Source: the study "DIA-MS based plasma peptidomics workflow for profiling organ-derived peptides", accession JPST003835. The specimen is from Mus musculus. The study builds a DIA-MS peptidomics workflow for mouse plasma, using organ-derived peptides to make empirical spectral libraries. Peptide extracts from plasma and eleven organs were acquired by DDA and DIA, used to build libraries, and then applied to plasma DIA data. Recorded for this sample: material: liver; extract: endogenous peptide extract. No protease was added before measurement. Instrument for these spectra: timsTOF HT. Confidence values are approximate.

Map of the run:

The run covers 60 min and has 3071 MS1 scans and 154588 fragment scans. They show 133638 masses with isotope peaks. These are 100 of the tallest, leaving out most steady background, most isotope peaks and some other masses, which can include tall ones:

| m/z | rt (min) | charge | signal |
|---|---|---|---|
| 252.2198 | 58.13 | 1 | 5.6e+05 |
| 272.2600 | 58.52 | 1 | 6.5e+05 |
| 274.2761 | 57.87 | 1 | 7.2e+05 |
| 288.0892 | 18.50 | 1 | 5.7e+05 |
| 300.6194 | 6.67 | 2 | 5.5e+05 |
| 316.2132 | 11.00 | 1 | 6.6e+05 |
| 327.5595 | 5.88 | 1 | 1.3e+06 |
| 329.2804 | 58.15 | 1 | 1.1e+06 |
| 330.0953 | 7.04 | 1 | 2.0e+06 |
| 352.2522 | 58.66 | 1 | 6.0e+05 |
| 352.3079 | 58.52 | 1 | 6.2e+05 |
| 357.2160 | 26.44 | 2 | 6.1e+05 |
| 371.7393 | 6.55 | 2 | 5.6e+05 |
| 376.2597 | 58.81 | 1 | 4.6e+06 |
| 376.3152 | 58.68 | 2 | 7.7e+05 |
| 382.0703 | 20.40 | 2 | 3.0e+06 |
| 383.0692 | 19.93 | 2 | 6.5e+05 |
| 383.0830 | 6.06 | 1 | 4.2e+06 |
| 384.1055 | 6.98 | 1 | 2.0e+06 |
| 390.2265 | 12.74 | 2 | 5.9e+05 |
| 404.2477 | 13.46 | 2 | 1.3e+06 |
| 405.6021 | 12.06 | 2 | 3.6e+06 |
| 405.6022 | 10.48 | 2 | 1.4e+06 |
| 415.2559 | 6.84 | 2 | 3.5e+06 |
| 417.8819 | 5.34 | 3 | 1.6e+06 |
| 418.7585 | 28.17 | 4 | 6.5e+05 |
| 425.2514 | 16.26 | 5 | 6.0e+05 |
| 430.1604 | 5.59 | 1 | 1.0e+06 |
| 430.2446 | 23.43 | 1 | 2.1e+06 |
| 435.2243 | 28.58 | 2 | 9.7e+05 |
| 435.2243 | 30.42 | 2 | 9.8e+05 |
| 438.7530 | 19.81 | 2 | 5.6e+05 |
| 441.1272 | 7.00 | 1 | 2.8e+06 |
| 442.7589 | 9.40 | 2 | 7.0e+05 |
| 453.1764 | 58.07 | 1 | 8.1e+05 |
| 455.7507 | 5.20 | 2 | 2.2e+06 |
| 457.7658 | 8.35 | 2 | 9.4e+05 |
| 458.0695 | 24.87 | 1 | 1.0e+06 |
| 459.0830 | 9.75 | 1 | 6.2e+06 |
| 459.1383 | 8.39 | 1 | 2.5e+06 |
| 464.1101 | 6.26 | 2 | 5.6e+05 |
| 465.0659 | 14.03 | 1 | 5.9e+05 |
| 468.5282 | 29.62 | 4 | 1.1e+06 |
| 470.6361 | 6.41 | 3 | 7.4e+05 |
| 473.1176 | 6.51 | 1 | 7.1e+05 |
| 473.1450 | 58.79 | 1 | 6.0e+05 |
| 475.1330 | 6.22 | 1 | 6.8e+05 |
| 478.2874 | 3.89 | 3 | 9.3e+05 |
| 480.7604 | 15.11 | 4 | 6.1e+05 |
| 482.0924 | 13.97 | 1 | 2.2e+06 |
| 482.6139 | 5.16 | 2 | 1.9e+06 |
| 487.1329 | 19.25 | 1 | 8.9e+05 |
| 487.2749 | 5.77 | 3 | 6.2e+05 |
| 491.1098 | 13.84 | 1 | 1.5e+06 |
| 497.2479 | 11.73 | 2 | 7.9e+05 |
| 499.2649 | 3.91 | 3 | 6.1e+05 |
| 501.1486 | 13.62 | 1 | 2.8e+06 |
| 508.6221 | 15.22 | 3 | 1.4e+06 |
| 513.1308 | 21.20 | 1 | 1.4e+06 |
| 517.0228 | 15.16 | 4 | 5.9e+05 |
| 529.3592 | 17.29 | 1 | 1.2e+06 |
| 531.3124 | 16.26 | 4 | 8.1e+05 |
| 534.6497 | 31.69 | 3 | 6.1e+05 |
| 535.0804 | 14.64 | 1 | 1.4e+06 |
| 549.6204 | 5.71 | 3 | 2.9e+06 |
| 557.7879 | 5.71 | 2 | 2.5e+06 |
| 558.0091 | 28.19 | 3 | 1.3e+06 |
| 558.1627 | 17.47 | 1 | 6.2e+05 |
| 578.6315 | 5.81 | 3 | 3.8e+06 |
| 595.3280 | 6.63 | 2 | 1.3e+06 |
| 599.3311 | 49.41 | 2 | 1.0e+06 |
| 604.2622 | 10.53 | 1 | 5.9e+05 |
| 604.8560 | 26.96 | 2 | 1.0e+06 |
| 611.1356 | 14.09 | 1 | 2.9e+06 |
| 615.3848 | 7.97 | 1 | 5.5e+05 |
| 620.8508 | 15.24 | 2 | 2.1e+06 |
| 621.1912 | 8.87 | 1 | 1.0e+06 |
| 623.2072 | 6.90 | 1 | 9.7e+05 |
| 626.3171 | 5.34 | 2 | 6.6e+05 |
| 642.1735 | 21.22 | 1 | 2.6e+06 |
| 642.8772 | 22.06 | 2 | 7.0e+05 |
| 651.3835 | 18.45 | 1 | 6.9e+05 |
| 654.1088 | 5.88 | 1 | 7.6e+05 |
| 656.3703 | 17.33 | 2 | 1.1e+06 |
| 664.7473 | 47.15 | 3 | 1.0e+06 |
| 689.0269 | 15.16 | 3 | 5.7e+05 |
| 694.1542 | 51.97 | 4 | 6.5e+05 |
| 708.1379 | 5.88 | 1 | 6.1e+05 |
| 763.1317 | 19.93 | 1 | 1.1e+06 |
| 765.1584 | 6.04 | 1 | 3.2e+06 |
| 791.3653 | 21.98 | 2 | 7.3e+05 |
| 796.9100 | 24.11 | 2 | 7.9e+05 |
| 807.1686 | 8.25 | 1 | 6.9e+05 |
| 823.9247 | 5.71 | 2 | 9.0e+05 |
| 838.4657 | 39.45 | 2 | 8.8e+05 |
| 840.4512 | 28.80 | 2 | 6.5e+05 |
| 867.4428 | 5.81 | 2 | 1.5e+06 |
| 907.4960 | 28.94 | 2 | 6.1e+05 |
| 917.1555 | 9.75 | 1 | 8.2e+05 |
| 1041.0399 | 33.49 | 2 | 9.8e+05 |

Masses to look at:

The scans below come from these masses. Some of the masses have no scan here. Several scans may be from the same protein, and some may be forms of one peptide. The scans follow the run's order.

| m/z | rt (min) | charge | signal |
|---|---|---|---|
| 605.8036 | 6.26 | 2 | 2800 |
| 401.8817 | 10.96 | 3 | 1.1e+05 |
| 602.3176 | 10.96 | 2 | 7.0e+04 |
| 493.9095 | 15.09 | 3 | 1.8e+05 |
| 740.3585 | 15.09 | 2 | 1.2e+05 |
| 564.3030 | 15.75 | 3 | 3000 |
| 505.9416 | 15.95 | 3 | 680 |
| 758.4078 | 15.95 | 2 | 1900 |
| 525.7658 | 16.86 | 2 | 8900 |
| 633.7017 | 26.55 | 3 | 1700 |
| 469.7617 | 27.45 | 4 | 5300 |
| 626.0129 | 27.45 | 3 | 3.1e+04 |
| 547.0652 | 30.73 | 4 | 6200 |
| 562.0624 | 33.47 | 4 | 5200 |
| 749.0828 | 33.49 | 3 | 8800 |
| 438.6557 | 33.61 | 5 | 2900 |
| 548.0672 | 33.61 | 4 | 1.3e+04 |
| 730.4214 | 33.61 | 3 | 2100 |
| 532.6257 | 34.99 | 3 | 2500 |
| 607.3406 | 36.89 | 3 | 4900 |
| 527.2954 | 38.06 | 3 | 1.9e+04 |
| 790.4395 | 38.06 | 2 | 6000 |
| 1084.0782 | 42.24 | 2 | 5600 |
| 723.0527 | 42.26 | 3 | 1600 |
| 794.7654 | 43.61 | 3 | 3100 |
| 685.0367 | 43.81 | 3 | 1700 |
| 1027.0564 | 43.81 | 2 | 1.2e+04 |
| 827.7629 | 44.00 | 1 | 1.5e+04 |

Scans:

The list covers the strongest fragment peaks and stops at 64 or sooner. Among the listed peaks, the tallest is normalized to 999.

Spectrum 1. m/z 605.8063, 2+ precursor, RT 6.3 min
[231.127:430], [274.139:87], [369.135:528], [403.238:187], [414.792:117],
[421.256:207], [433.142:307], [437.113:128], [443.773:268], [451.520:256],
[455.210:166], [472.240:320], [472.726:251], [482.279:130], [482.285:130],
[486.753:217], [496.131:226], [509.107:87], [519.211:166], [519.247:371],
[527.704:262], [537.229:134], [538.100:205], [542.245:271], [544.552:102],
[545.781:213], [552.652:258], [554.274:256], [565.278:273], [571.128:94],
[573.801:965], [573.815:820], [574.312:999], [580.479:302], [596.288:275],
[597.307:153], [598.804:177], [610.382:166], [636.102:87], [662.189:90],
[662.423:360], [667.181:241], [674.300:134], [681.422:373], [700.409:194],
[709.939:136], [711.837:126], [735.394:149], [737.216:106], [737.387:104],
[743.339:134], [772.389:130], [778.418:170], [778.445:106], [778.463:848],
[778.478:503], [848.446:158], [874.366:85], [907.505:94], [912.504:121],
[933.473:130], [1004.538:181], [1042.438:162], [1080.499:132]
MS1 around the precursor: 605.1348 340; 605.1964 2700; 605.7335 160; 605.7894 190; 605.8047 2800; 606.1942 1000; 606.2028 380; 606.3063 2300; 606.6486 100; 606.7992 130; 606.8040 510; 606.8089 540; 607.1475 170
Labelled peaks: 433.142 (b3), 482.285 (y4), 537.229 (b5-CH4SO), 610.382 (y5), 681.422 (y6), 778.463 (y7), 907.505 (y8), 1004.538 (y9-NH3)
Rank 1: (+42.01)-M(+15.99)NEPAKHRLG, 90%
Source protein: Adiponectin receptor protein 2 (Adipor2, Q8BQS5)

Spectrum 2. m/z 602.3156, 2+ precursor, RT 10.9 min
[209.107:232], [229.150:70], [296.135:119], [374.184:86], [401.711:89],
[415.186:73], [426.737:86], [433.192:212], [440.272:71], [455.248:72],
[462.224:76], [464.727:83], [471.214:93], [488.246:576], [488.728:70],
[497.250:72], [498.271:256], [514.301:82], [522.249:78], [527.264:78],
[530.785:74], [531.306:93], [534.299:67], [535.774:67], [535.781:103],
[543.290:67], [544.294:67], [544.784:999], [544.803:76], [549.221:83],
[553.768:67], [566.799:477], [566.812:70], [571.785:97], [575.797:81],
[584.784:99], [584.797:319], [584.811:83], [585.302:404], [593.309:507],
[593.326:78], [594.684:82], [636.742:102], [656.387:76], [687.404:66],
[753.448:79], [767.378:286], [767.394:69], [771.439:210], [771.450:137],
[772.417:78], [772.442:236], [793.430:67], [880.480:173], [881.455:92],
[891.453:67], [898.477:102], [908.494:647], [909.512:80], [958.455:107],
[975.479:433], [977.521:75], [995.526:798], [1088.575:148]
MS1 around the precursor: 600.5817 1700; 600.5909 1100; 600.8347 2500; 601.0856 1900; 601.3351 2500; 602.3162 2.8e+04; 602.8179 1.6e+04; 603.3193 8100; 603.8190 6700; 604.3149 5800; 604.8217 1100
Labelled peaks: 209.107 (b2), 296.135 (b3), 374.184 (b7++), 415.186 (b4-H2O), 433.192 (b4), 488.246 (b9++), 498.271 (y9++), 535.781 (b10-H2O++), 544.784 (b10++), 566.799 (y10++), 593.309 (parent-H2O++), 771.439 (y7), 891.453 (y8-NH3), 908.494 (y8), 958.455 (b9-NH3), 975.479 (b9), 977.521 (y9-H2O), 995.526 (y9), 1088.575 (b10)
Rank 1: AHSHSARVELP, 99%
Source protein: 2-oxo-4-hydroxy-4-carboxy-5-ureidoimidazoline decarboxylase (Urad, Q283N4)

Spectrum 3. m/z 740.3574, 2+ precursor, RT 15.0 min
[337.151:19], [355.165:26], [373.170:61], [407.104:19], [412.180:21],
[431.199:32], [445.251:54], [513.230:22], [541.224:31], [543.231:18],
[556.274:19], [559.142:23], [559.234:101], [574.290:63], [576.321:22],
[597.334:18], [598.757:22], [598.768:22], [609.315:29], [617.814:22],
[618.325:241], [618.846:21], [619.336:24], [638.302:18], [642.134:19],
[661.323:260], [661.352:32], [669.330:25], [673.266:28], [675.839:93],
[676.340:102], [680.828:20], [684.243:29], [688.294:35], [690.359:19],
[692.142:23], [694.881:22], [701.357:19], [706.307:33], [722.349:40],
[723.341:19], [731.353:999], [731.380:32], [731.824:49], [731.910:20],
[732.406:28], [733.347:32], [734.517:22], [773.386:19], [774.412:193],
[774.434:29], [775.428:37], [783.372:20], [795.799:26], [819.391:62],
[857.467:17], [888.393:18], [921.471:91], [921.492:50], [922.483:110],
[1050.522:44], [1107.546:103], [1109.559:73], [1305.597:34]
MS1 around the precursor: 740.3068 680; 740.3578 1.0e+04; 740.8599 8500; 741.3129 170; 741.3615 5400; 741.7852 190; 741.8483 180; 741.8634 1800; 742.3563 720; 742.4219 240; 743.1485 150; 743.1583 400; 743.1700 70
Labelled peaks: 355.165 (b3-H2O), 373.170 (b3), 412.180 (b4-H2O), 445.251 (y5), 541.224 (b5-H2O), 556.274 (y6-H2O), 559.234 (b5), 574.290 (y6), 609.315 (y12-H2O++), 618.325 (y12++), 661.323 (y7), 675.839 (y13++), 676.340 (y13++ iso1), 688.294 (b6-H2O), 706.307 (b6), 731.353 (parent-H2O++), 774.412 (y8), 819.391 (b7), 888.393 (b8-H2O), 921.471 (y9), 1050.522 (y10), 1107.546 (y11), 1305.597 (b13)
Rank 1: EDKGEFLSEGGGVR, 99%
Source protein: Fibrinogen alpha chain (Fga, E9PV24)

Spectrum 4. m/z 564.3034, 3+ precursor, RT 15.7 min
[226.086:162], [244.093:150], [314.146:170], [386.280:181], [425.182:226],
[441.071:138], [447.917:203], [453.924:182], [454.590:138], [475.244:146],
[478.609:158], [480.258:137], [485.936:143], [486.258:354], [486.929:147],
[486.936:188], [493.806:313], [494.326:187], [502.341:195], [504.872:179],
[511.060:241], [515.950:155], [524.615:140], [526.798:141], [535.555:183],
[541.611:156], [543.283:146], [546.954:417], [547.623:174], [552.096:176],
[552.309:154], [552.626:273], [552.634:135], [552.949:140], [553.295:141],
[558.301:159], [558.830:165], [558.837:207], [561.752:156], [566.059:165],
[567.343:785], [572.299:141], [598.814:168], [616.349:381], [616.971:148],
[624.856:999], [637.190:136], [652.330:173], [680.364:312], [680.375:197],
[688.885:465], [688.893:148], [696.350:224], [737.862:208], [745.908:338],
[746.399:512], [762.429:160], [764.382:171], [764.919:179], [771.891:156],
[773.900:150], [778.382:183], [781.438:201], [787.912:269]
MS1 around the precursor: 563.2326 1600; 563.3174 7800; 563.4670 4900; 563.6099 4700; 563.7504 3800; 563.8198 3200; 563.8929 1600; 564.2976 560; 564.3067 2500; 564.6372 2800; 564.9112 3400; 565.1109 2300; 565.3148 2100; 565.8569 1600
Labelled peaks: 314.146 (int ANQ), 425.182 (b4-H2O), 493.806 (y8++), 502.341 (y4), 558.301 (parent-H2O+++), 558.830 (y9-NH3++), 567.343 (y9++), 616.349 (y10-NH3++), 624.856 (y10++), 680.375 (y11-NH3++), 688.885 (y11++), 745.908 (y12++), 764.382 (b13-NH3++)
Rank 1: EANQDFTNRINKLK, 99%
Source protein: Fibrinogen alpha chain (Fga, E9PV24)

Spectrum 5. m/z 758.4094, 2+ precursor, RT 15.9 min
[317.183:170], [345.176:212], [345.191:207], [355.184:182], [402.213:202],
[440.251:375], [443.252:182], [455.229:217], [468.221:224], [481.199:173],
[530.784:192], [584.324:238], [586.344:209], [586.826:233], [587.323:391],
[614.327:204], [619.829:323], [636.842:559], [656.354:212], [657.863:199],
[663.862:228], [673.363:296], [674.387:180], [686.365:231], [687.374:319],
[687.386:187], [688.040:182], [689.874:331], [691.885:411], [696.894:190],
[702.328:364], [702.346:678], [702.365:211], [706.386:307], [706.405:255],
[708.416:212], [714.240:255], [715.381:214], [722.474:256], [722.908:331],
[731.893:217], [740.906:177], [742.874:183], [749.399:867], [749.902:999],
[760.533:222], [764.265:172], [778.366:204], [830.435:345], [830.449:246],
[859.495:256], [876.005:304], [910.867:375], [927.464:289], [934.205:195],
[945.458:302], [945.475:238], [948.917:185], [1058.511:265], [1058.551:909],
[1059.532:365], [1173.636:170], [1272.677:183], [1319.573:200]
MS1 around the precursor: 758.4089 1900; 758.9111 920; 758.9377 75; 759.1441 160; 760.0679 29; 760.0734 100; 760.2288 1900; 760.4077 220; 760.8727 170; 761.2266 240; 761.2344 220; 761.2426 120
Labelled peaks: 317.183 (a4), 345.176 (b4), 440.251 (b5-H2O), 443.252 (int TILD), 636.842 (y11++), 656.354 (b12++), 686.365 (b7), 702.346 (y6), 749.399 (parent-H2O++), 749.902 (parent-NH3++), 830.435 (y7), 927.464 (y8-H2O), 945.458 (y8), 1058.551 (y9), 1272.677 (y11)
Rank 1: ATATILDKPEDRVS, 99%
Source protein: D-dopachrome decarboxylase (Ddt, O35215)

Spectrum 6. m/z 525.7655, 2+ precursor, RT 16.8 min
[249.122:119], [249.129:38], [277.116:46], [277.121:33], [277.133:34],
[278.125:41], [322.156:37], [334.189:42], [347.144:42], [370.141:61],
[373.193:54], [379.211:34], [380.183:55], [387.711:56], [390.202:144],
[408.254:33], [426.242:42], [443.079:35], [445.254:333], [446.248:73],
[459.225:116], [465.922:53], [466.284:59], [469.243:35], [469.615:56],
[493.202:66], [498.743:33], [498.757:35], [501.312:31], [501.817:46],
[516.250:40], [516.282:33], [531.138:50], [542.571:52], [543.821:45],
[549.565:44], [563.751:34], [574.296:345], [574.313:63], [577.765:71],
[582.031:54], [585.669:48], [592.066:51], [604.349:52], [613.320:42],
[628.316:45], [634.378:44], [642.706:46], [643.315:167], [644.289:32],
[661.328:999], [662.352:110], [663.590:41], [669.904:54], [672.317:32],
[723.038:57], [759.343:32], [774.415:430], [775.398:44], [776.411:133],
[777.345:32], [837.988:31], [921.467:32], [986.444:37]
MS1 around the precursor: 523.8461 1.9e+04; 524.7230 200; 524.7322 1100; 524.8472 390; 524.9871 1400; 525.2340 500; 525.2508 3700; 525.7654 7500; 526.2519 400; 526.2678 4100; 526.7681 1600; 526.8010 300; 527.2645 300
Compared with scan 3, the neutral mass is about 429.18 Da lighter. The peaks in common include scan 3's y5, y6, y7, y8 and y9. Moved by the same mass: scan 3's b6 to 277.116 (b2 here), b7 to 390.202 (b3 here).
Labelled peaks: 249.122 (a2), 277.116 (b2), 387.711 (y8++), 390.202 (b3), 445.254 (y5), 459.225 (b4-H2O), 574.296 (y6), 643.315 (y7-H2O), 661.328 (y7), 759.343 (b8-H2O), 774.415 (y8), 777.345 (b8), 921.467 (y9)
Rank 1: EFLSEGGGVR, 99%
Source protein: Fibrinogen alpha chain (Fga, E9PV24)

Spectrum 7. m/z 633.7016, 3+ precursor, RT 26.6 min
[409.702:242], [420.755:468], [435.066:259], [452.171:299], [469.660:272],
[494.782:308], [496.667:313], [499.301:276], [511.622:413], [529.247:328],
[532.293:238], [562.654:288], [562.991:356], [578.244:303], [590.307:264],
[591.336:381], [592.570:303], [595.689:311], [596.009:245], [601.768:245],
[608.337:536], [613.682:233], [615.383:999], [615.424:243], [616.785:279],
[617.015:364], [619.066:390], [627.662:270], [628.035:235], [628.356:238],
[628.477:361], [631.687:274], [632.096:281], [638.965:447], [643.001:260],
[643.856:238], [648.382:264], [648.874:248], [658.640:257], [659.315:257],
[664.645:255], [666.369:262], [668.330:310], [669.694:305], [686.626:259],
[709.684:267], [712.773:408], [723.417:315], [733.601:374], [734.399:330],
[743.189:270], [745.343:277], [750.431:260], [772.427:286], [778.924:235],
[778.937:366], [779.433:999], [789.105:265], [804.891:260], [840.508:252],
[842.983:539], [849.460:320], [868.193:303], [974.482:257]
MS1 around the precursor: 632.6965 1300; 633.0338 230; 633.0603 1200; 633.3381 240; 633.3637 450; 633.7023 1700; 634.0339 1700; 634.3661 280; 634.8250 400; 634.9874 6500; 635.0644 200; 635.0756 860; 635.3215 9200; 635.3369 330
Labelled peaks: 420.755 (y7++), 494.782 (b9++), 596.009 (y16+++), 628.035 (parent-NH3+++), 648.382 (y12++), 778.937 (y14++), 840.508 (y7), 842.983 (y15++)
Rank 1: LTKNFAAELAPKNIRVN, 90%
Source protein: Dehydrogenase/reductase SDR family member 4 (Dhrs4, Q99LB2)

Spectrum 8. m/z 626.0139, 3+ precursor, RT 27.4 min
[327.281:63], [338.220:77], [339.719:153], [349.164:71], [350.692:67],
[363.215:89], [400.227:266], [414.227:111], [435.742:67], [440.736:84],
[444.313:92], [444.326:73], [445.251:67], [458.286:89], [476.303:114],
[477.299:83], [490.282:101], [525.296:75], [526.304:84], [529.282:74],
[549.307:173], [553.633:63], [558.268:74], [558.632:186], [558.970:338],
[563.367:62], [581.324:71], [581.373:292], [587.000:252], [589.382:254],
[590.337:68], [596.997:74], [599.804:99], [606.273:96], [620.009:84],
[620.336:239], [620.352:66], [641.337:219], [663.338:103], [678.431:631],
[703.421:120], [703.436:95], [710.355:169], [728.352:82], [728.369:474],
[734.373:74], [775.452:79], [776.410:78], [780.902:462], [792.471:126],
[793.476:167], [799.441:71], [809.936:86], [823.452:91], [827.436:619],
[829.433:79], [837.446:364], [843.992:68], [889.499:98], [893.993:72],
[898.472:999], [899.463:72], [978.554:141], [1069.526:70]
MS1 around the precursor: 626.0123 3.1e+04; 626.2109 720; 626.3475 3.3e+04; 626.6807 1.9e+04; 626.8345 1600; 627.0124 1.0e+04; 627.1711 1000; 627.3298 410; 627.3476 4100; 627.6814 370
Labelled peaks: 339.719 (y6++), 349.164 (int NPH), 363.215 (int PHK), 414.227 (b8++), 440.736 (b9-H2O++), 444.313 (y4), 525.296 (y9++), 526.304 (b5), 581.373 (y5), 589.382 (int PHKLL), 599.804 (b11++), 620.009 (parent-H2O+++), 620.336 (parent-NH3+++), 641.337 (b6), 678.431 (y6), 710.355 (b7-H2O), 728.369 (b7), 775.452 (y7-NH3), 780.902 (b14++), 792.471 (y7), 799.441 (a8), 827.436 (b8), 837.446 (b15++), 893.993 (b16++), 898.472 (b9), 978.554 (y8)
Rank 1: GIQRADSVAWNPHKLLA, 99%
Source protein: Cysteine sulfinic acid decarboxylase (Csad, Q9DBE0)

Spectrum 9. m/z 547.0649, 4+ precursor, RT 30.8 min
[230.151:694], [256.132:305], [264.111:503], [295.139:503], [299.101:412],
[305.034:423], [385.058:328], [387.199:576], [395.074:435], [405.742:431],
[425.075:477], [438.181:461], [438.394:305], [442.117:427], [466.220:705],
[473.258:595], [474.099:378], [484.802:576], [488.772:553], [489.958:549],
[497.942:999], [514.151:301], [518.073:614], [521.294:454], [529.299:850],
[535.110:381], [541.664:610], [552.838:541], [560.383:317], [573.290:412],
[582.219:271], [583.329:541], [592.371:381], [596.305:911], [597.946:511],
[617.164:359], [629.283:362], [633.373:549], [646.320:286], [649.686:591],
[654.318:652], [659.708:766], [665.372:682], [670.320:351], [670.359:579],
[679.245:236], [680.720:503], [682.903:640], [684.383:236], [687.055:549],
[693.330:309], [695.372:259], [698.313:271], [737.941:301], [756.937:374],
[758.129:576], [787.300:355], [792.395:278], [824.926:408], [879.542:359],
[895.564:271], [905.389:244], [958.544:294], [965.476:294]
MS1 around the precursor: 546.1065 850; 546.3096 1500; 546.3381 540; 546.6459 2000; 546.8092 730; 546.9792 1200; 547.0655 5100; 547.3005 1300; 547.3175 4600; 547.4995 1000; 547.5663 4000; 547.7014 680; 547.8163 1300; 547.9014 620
Labelled peaks: 405.742 (b7++), 583.329 (y5), 633.373 (b11++), 682.903 (b12++), 684.383 (y6)
Rank 1: KNNLNLLRDLAVHTAHSLR, 90%
Source protein: Alanyl-tRNA editing protein Aarsd1 (Aarsd1, Q3THG9)

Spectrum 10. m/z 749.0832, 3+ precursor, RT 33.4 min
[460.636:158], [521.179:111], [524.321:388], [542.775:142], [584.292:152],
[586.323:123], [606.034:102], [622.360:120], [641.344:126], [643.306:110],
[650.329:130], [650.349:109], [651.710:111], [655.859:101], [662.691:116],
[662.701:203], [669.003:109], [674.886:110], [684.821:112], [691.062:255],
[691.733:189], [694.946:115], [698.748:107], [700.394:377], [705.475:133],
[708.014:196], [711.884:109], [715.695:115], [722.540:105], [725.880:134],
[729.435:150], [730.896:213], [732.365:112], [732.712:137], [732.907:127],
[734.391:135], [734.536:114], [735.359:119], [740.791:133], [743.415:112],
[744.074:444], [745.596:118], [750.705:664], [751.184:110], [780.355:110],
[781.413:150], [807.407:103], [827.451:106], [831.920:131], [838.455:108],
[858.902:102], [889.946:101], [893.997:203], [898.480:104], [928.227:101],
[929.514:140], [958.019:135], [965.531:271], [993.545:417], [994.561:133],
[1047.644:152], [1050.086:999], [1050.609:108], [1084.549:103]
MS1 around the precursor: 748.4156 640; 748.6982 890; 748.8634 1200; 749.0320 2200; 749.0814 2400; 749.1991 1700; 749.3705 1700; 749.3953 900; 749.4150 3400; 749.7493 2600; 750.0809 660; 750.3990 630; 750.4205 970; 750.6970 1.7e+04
Against scan 8, the neutral mass is about 369.21 Da heavier. Recurring here: scan 8's b6, b8, b9 and b16++. Moved by the same mass, divided by the ion's charge: scan 8's y6 to 1047.644 (y10 here), y6++ to 524.321 (y10++ here).
Labelled peaks: 524.321 (y10++), 542.775 (b10++), 641.344 (b6), 743.415 (parent-NH3+++), 827.451 (b8), 893.997 (b16++), 898.480 (b9), 929.514 (b17++), 965.531 (y18-NH3++), 993.545 (b19++), 1047.644 (y10), 1050.086 (b20++), 1084.549 (b10)
Rank 1: GIQRADSVAWNPHKLLAAGLQ, 90%
Source protein: Cysteine sulfinic acid decarboxylase (Csad, Q9DBE0)

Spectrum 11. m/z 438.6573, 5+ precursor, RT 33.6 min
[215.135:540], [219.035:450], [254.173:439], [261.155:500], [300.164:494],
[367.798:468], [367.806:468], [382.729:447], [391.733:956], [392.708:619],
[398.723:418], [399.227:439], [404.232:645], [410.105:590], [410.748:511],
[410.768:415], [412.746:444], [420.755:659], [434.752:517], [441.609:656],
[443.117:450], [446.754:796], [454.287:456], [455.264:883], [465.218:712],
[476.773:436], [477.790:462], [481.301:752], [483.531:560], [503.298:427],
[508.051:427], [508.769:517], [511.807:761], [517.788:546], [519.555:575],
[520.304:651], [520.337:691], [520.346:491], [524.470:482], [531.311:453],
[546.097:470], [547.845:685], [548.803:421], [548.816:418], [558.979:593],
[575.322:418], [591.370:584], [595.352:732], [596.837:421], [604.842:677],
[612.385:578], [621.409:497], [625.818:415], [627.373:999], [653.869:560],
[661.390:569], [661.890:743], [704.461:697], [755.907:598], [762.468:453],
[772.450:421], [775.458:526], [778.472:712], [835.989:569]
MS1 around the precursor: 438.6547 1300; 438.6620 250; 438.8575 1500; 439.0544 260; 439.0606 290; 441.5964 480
Labelled peaks: 261.155 (y2), 398.723 (y6++), 434.752 (b8++), 446.754 (y7-NH3++), 455.264 (y7++), 503.298 (y8-NH3++), 511.807 (y8++), 548.803 (b10++), 575.322 (b11-H2O++), 604.842 (y10++), 661.390 (y11++), 661.890 (y11++ iso1), 775.458 (b14++)
Rank 1: SGPKKQELLDALIRHLEKN, 90%
Source protein: X-ray repair cross-complementing protein 6 (Xrcc6, P23475)

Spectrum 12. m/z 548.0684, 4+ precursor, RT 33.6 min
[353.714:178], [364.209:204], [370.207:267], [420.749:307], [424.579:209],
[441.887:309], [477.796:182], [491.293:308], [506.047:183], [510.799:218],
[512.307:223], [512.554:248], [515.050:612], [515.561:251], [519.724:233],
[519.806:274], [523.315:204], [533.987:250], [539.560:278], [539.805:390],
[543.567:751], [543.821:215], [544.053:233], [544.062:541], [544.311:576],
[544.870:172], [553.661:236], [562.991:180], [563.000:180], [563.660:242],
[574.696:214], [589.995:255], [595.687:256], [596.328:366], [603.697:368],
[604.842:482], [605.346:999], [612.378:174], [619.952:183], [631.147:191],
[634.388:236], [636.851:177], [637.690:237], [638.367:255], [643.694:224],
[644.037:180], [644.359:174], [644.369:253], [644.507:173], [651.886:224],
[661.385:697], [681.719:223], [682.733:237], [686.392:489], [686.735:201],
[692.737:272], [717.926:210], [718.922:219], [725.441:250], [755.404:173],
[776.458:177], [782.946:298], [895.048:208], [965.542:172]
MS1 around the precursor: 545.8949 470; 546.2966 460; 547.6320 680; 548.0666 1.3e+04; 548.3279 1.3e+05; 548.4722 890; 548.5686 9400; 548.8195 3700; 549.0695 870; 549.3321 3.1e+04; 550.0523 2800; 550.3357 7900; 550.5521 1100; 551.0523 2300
Labelled peaks: 370.207 (b4), 491.293 (b9++), 539.805 (b10-H2O++), 543.567 (parent-H2O++++), 543.821 (parent-H2O++++ iso1), 562.991 (b15+++), 596.328 (y10-NH3++), 604.842 (y10++), 643.694 (b17+++), 661.385 (y11++), 686.392 (b18+++), 717.926 (y12++), 755.404 (b7)
Rank 1: SGPKKQELLDALIRHLEKN, 90%
Source protein: X-ray repair cross-complementing protein 6 (Xrcc6, P23475)

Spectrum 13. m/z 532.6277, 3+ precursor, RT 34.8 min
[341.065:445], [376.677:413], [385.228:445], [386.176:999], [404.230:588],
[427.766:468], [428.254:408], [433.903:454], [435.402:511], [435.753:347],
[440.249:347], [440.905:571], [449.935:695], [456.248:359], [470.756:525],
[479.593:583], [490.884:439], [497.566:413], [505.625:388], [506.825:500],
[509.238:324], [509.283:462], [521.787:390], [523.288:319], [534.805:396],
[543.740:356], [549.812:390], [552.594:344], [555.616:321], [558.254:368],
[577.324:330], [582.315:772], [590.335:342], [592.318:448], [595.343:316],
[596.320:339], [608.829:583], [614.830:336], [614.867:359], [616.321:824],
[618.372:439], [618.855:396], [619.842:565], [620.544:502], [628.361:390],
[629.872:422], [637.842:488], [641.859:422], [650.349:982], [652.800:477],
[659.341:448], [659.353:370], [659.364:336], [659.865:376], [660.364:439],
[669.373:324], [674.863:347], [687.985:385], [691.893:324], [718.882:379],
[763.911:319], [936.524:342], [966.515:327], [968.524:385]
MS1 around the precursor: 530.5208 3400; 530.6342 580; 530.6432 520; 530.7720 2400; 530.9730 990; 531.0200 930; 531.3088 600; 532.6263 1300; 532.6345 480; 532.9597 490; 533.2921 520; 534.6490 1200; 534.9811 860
Labelled peaks: 386.176 (b3), 404.230 (y11+++), 509.238 (y4-H2O), 608.829 (b11++), 650.349 (b12-H2O++), 659.353 (b12++)
Rank 1: AWQIGKKGTVM(+15.99)TFL, 60%
Source protein: D-dopachrome decarboxylase (Ddt, O35215), if the peptide is right

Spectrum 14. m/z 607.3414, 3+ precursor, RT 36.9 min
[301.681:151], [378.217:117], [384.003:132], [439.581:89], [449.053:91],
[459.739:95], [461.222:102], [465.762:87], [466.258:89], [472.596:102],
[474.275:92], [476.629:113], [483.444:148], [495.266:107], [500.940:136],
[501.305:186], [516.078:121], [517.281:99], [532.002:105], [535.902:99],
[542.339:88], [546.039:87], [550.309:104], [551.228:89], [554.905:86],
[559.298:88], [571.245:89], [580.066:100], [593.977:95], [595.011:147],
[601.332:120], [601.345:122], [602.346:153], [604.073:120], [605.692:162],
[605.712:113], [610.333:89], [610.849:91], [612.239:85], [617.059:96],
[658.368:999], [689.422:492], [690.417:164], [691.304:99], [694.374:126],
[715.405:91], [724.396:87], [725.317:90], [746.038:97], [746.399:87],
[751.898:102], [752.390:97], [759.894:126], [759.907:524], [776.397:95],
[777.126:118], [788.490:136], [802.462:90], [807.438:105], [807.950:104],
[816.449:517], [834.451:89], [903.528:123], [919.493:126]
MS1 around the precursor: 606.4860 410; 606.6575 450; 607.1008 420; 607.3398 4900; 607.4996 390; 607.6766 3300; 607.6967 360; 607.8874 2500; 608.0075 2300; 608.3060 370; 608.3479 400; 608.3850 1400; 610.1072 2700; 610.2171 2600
Labelled peaks: 378.217 (b7++), 459.739 (b8++), 601.332 (parent-H2O+++), 601.345 (b5), 610.333 (y12++), 658.368 (b6), 689.422 (y7), 724.396 (b13++), 759.907 (b14++), 788.490 (y8), 807.438 (b15-H2O++), 807.950 (b15-NH3++), 816.449 (b15++)
Rank 1: RFPSLGPYNVSKTALLG, 99%
Source protein: Dehydrogenase/reductase SDR family member 4 (Dhrs4, Q99LB2)

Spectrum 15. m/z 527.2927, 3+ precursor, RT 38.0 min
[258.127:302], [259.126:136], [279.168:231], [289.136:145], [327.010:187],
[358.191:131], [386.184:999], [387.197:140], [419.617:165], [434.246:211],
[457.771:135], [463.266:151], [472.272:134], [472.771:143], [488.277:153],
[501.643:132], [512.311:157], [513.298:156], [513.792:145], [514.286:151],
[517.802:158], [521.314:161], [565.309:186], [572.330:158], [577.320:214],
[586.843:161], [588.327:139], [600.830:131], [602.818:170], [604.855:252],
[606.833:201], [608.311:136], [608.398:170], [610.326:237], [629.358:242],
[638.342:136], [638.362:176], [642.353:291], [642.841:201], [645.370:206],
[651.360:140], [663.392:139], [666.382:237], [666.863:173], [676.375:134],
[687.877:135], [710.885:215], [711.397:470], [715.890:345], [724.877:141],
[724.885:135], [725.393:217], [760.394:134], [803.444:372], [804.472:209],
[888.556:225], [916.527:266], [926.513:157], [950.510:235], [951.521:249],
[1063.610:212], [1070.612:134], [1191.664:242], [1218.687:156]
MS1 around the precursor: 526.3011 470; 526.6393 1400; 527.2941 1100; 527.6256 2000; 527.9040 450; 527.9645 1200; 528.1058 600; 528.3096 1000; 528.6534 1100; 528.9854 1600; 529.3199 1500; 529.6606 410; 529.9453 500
Labelled peaks: 258.127 (b2), 279.168 (y2), 358.191 (a3), 386.184 (b3), 600.830 (b11++), 610.326 (y5), 642.353 (b12-H2O++), 642.841 (b12-NH3++), 651.360 (b12++), 666.382 (b6-H2O), 715.890 (b13-H2O++), 724.885 (b13++), 725.393 (b13++ iso1), 1063.610 (y10-H2O)
Rank 1: AWQIGKKGTVMTFL, 90%
Source protein: D-dopachrome decarboxylase (Ddt, O35215)

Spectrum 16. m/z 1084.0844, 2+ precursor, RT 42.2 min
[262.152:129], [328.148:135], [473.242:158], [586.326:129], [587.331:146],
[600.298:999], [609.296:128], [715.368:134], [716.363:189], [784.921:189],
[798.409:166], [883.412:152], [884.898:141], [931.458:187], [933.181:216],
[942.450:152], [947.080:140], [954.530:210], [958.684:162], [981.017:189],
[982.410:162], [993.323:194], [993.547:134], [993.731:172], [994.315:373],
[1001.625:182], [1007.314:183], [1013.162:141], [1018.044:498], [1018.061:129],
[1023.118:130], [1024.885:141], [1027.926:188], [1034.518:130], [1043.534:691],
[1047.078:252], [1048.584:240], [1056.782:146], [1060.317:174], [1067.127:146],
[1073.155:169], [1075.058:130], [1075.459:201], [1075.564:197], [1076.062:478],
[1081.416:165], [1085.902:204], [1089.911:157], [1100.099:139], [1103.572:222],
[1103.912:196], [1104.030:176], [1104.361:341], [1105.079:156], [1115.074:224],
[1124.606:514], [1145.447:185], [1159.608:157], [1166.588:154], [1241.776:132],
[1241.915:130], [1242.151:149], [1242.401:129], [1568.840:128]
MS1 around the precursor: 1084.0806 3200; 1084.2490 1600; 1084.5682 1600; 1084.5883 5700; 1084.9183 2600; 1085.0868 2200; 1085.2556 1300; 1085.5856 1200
Labelled peaks: 473.242 (b4), 586.326 (b5), 600.298 (y6), 715.368 (b6), 798.409 (b7-H2O), 1018.044 (b19++), 1043.534 (b9), 1075.058 (parent-H2O++), 1075.564 (parent-NH3++), 1076.062 (parent-NH3++ iso1), 1124.606 (y11)
Rank 1: PFVELETNLPASRIPAGLEN, 90%
Source protein: D-dopachrome decarboxylase (Ddt, O35215)

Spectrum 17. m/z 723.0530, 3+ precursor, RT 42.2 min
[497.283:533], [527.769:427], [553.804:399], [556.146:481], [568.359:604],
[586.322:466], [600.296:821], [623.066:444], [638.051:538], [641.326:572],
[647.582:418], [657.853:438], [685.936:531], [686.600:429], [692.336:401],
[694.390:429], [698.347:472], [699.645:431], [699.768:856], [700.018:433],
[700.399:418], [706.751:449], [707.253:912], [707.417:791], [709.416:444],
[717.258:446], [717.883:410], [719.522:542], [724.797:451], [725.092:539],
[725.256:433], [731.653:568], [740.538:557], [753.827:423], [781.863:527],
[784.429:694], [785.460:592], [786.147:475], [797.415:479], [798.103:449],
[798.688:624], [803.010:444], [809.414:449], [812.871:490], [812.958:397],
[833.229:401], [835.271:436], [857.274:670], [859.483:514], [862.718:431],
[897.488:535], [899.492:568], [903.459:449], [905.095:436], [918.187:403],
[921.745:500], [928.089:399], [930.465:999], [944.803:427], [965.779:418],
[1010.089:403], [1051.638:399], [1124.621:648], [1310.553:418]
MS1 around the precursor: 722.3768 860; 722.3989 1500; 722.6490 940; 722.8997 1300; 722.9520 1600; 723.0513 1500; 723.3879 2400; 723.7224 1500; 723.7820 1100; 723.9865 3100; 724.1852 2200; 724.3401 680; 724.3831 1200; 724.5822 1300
Same neutral mass as scan 16, at another charge and at about the same time. The peaks in common include scan 16's b5, y6 and y11.
Labelled peaks: 553.804 (y11-H2O++), 586.322 (b5), 600.296 (y6), 717.883 (y14-H2O++), 784.429 (b14++), 859.483 (b16-H2O++), 903.459 (y17-H2O++), 930.465 (b8), 1124.621 (y11)
Rank 1: PFVELETNLPASRIPAGLEN, 60%
Source protein: D-dopachrome decarboxylase (Ddt, O35215), if the peptide is right

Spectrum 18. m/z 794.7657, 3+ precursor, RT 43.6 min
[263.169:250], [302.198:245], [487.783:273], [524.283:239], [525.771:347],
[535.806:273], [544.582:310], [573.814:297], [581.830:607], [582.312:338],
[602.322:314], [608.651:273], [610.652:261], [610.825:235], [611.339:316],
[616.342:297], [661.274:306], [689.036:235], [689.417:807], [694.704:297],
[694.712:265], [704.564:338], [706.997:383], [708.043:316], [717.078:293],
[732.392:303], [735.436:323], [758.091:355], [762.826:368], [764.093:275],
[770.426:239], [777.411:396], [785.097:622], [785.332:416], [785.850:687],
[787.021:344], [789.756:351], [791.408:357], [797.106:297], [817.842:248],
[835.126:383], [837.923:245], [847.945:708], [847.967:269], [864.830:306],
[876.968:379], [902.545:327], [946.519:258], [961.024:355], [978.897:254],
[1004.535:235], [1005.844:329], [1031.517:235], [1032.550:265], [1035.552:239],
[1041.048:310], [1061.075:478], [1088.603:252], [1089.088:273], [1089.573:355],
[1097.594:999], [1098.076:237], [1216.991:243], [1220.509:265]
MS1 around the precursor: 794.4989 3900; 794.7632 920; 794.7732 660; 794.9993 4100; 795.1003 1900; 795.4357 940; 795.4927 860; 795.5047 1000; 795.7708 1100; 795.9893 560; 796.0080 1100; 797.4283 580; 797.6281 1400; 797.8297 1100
Compared with scan 14, the neutral mass is about 562.27 Da heavier. Shared peaks include scan 14's y7. Shifted by that mass, divided by the ion's charge: that scan's b14++ to 1041.048 (b20++ here), b15++ to 1097.594 (b21++ here).
Labelled peaks: 525.771 (b10++), 581.830 (y11++), 582.312 (b11++), 602.322 (b12-NH3++), 610.825 (b12++), 689.417 (y7), 902.545 (y9), 961.024 (y18++), 1032.550 (b20-NH3++), 1041.048 (b20++), 1089.088 (b21-NH3++), 1089.573 (y21-H2O++), 1097.594 (b21++)
Rank 1: SVAGFTRFPSLGPYNVSKTALLG, 90%
Source protein: Dehydrogenase/reductase SDR family member 4 (Dhrs4, Q99LB2)

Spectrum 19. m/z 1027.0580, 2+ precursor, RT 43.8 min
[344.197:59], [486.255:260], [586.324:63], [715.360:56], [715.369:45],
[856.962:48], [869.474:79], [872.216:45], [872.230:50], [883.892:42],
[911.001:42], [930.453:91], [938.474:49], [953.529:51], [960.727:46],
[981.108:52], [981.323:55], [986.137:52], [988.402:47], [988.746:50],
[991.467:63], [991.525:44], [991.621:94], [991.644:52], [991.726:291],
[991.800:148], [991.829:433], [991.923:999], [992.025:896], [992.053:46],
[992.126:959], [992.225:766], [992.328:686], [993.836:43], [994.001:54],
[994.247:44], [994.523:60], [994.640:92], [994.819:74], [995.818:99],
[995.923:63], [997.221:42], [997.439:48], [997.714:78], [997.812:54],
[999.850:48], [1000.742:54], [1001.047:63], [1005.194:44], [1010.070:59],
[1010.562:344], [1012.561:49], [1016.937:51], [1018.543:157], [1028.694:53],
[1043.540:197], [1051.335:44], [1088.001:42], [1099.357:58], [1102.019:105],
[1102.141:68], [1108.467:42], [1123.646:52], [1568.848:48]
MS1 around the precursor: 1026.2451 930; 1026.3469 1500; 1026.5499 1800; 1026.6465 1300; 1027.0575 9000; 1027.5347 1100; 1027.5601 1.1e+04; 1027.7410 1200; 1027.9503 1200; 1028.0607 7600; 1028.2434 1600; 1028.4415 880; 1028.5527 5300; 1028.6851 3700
Against scan 16, this peptide measures about 114.05 Da lighter. Recurring here: that scan's b5, b6 and b9. Moved by the same mass: that scan's y6 to 486.255 (y5 here), y11 to 1010.562 (y10 here).
Labelled peaks: 344.197 (b3), 486.255 (y5), 586.324 (b5), 715.369 (b6), 930.453 (b8), 953.529 (b18++), 1010.562 (y10), 1018.543 (parent-NH3++), 1043.540 (b9), 1123.646 (y11)
Rank 1: PFVELETNLPASRIPAGLE, 90%
Source protein: D-dopachrome decarboxylase (Ddt, O35215)

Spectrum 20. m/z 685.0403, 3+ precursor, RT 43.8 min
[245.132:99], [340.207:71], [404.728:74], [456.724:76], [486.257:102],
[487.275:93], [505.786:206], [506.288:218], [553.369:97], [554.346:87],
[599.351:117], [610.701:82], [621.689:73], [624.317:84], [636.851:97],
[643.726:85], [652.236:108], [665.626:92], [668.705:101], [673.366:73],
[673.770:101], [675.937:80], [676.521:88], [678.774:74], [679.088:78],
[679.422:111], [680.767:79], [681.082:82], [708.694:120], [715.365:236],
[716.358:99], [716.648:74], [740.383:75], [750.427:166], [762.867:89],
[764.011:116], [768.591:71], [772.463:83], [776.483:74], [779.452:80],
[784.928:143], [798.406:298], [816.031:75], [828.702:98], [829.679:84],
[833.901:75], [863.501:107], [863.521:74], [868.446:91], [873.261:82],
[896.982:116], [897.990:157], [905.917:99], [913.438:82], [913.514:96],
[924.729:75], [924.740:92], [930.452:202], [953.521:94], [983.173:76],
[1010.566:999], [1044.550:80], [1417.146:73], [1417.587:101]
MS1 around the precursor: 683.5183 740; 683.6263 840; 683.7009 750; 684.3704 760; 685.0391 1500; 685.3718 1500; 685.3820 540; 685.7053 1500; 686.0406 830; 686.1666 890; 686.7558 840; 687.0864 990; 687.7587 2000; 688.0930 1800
Same neutral mass as scan 19, at another charge and at about the same time. Shared peaks include that scan's b6, b8, b18++, y5 and y10.
Labelled peaks: 245.132 (b2), 486.257 (y5), 505.786 (y10++), 506.288 (y10++ iso1), 599.351 (y6), 715.365 (b6), 798.406 (b7-H2O), 896.982 (b17++), 913.438 (b8-NH3), 913.514 (y9), 930.452 (b8), 953.521 (b18++), 1010.566 (y10)
Rank 1: PFVELETNLPASRIPAGLE, 99%
Source protein: D-dopachrome decarboxylase (Ddt, O35215)

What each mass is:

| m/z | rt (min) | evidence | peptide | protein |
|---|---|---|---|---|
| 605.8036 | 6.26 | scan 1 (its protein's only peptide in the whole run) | (+42.01)-M(+15.99)NEPAKHRLG | Adipor2 (rests on one peptide) |
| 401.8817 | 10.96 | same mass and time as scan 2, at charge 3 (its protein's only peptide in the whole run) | AHSHSARVELP | Urad (rests on one peptide) |
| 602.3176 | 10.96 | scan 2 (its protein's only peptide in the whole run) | AHSHSARVELP | Urad (rests on one peptide) |
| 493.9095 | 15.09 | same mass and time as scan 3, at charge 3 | EDKGEFLSEGGGVR | Fga |
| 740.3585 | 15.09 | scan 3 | EDKGEFLSEGGGVR | Fga |
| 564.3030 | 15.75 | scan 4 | EANQDFTNRINKLK | Fga |
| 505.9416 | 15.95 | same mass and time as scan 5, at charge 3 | ATATILDKPEDRVS | Ddt |
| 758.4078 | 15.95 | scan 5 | ATATILDKPEDRVS | Ddt |
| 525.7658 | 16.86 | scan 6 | EFLSEGGGVR | Fga |
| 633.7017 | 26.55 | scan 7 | LTKNFAAELAPKNIRVN | Dhrs4 |
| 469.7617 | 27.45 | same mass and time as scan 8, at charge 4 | GIQRADSVAWNPHKLLA | Csad |
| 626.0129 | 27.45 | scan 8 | GIQRADSVAWNPHKLLA | Csad |
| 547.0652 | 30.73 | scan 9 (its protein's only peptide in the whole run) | KNNLNLLRDLAVHTAHSLR | Aarsd1 (rests on one peptide) |
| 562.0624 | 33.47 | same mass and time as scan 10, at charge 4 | GIQRADSVAWNPHKLLAAGLQ | Csad |
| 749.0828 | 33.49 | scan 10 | GIQRADSVAWNPHKLLAAGLQ | Csad |
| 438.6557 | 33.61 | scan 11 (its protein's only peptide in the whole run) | SGPKKQELLDALIRHLEKN | Xrcc6 (rests on one peptide) |
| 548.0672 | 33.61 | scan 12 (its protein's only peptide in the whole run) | SGPKKQELLDALIRHLEKN | Xrcc6 (rests on one peptide) |
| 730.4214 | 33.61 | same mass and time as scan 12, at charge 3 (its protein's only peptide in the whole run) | SGPKKQELLDALIRHLEKN | Xrcc6 (rests on one peptide) |
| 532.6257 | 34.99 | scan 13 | AWQIGKKGTVM(+15.99)TFL (uncertain) | Ddt, if the peptide is right |
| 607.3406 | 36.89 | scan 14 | RFPSLGPYNVSKTALLG | Dhrs4 |
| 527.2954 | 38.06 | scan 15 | AWQIGKKGTVMTFL | Ddt |
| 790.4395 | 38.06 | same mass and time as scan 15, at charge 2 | AWQIGKKGTVMTFL | Ddt |
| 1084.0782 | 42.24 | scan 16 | PFVELETNLPASRIPAGLEN | Ddt |
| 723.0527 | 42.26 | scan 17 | PFVELETNLPASRIPAGLEN (uncertain) | Ddt, if the peptide is right |
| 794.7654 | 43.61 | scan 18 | SVAGFTRFPSLGPYNVSKTALLG | Dhrs4 |
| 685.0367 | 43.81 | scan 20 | PFVELETNLPASRIPAGLE | Ddt |
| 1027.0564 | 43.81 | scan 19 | PFVELETNLPASRIPAGLE | Ddt |
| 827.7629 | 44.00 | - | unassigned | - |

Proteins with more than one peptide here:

- Scans 3, 4 and 6: 3 peptides of Fibrinogen alpha chain (Fga, E9PV24). These scans cover residues 23-36 and 77-90 of its 789 residues.
- Scans 5, 15, 16, 19 and 20: 4 peptides of D-dopachrome decarboxylase (Ddt, O35215). These scans cover residues 2-21, 26-39 and 105-118 of its 118 residues. Scans 13 and 17 may belong here too.
- Scans 7, 14 and 18: 3 peptides of Dehydrogenase/reductase SDR family member 4 (Dhrs4, Q99LB2). These scans cover residues 170-209 of its 279 residues.
- Scans 8 and 10: 2 peptides of Cysteine sulfinic acid decarboxylase (Csad, Q9DBE0). These scans cover residues 292-312 of its 493 residues.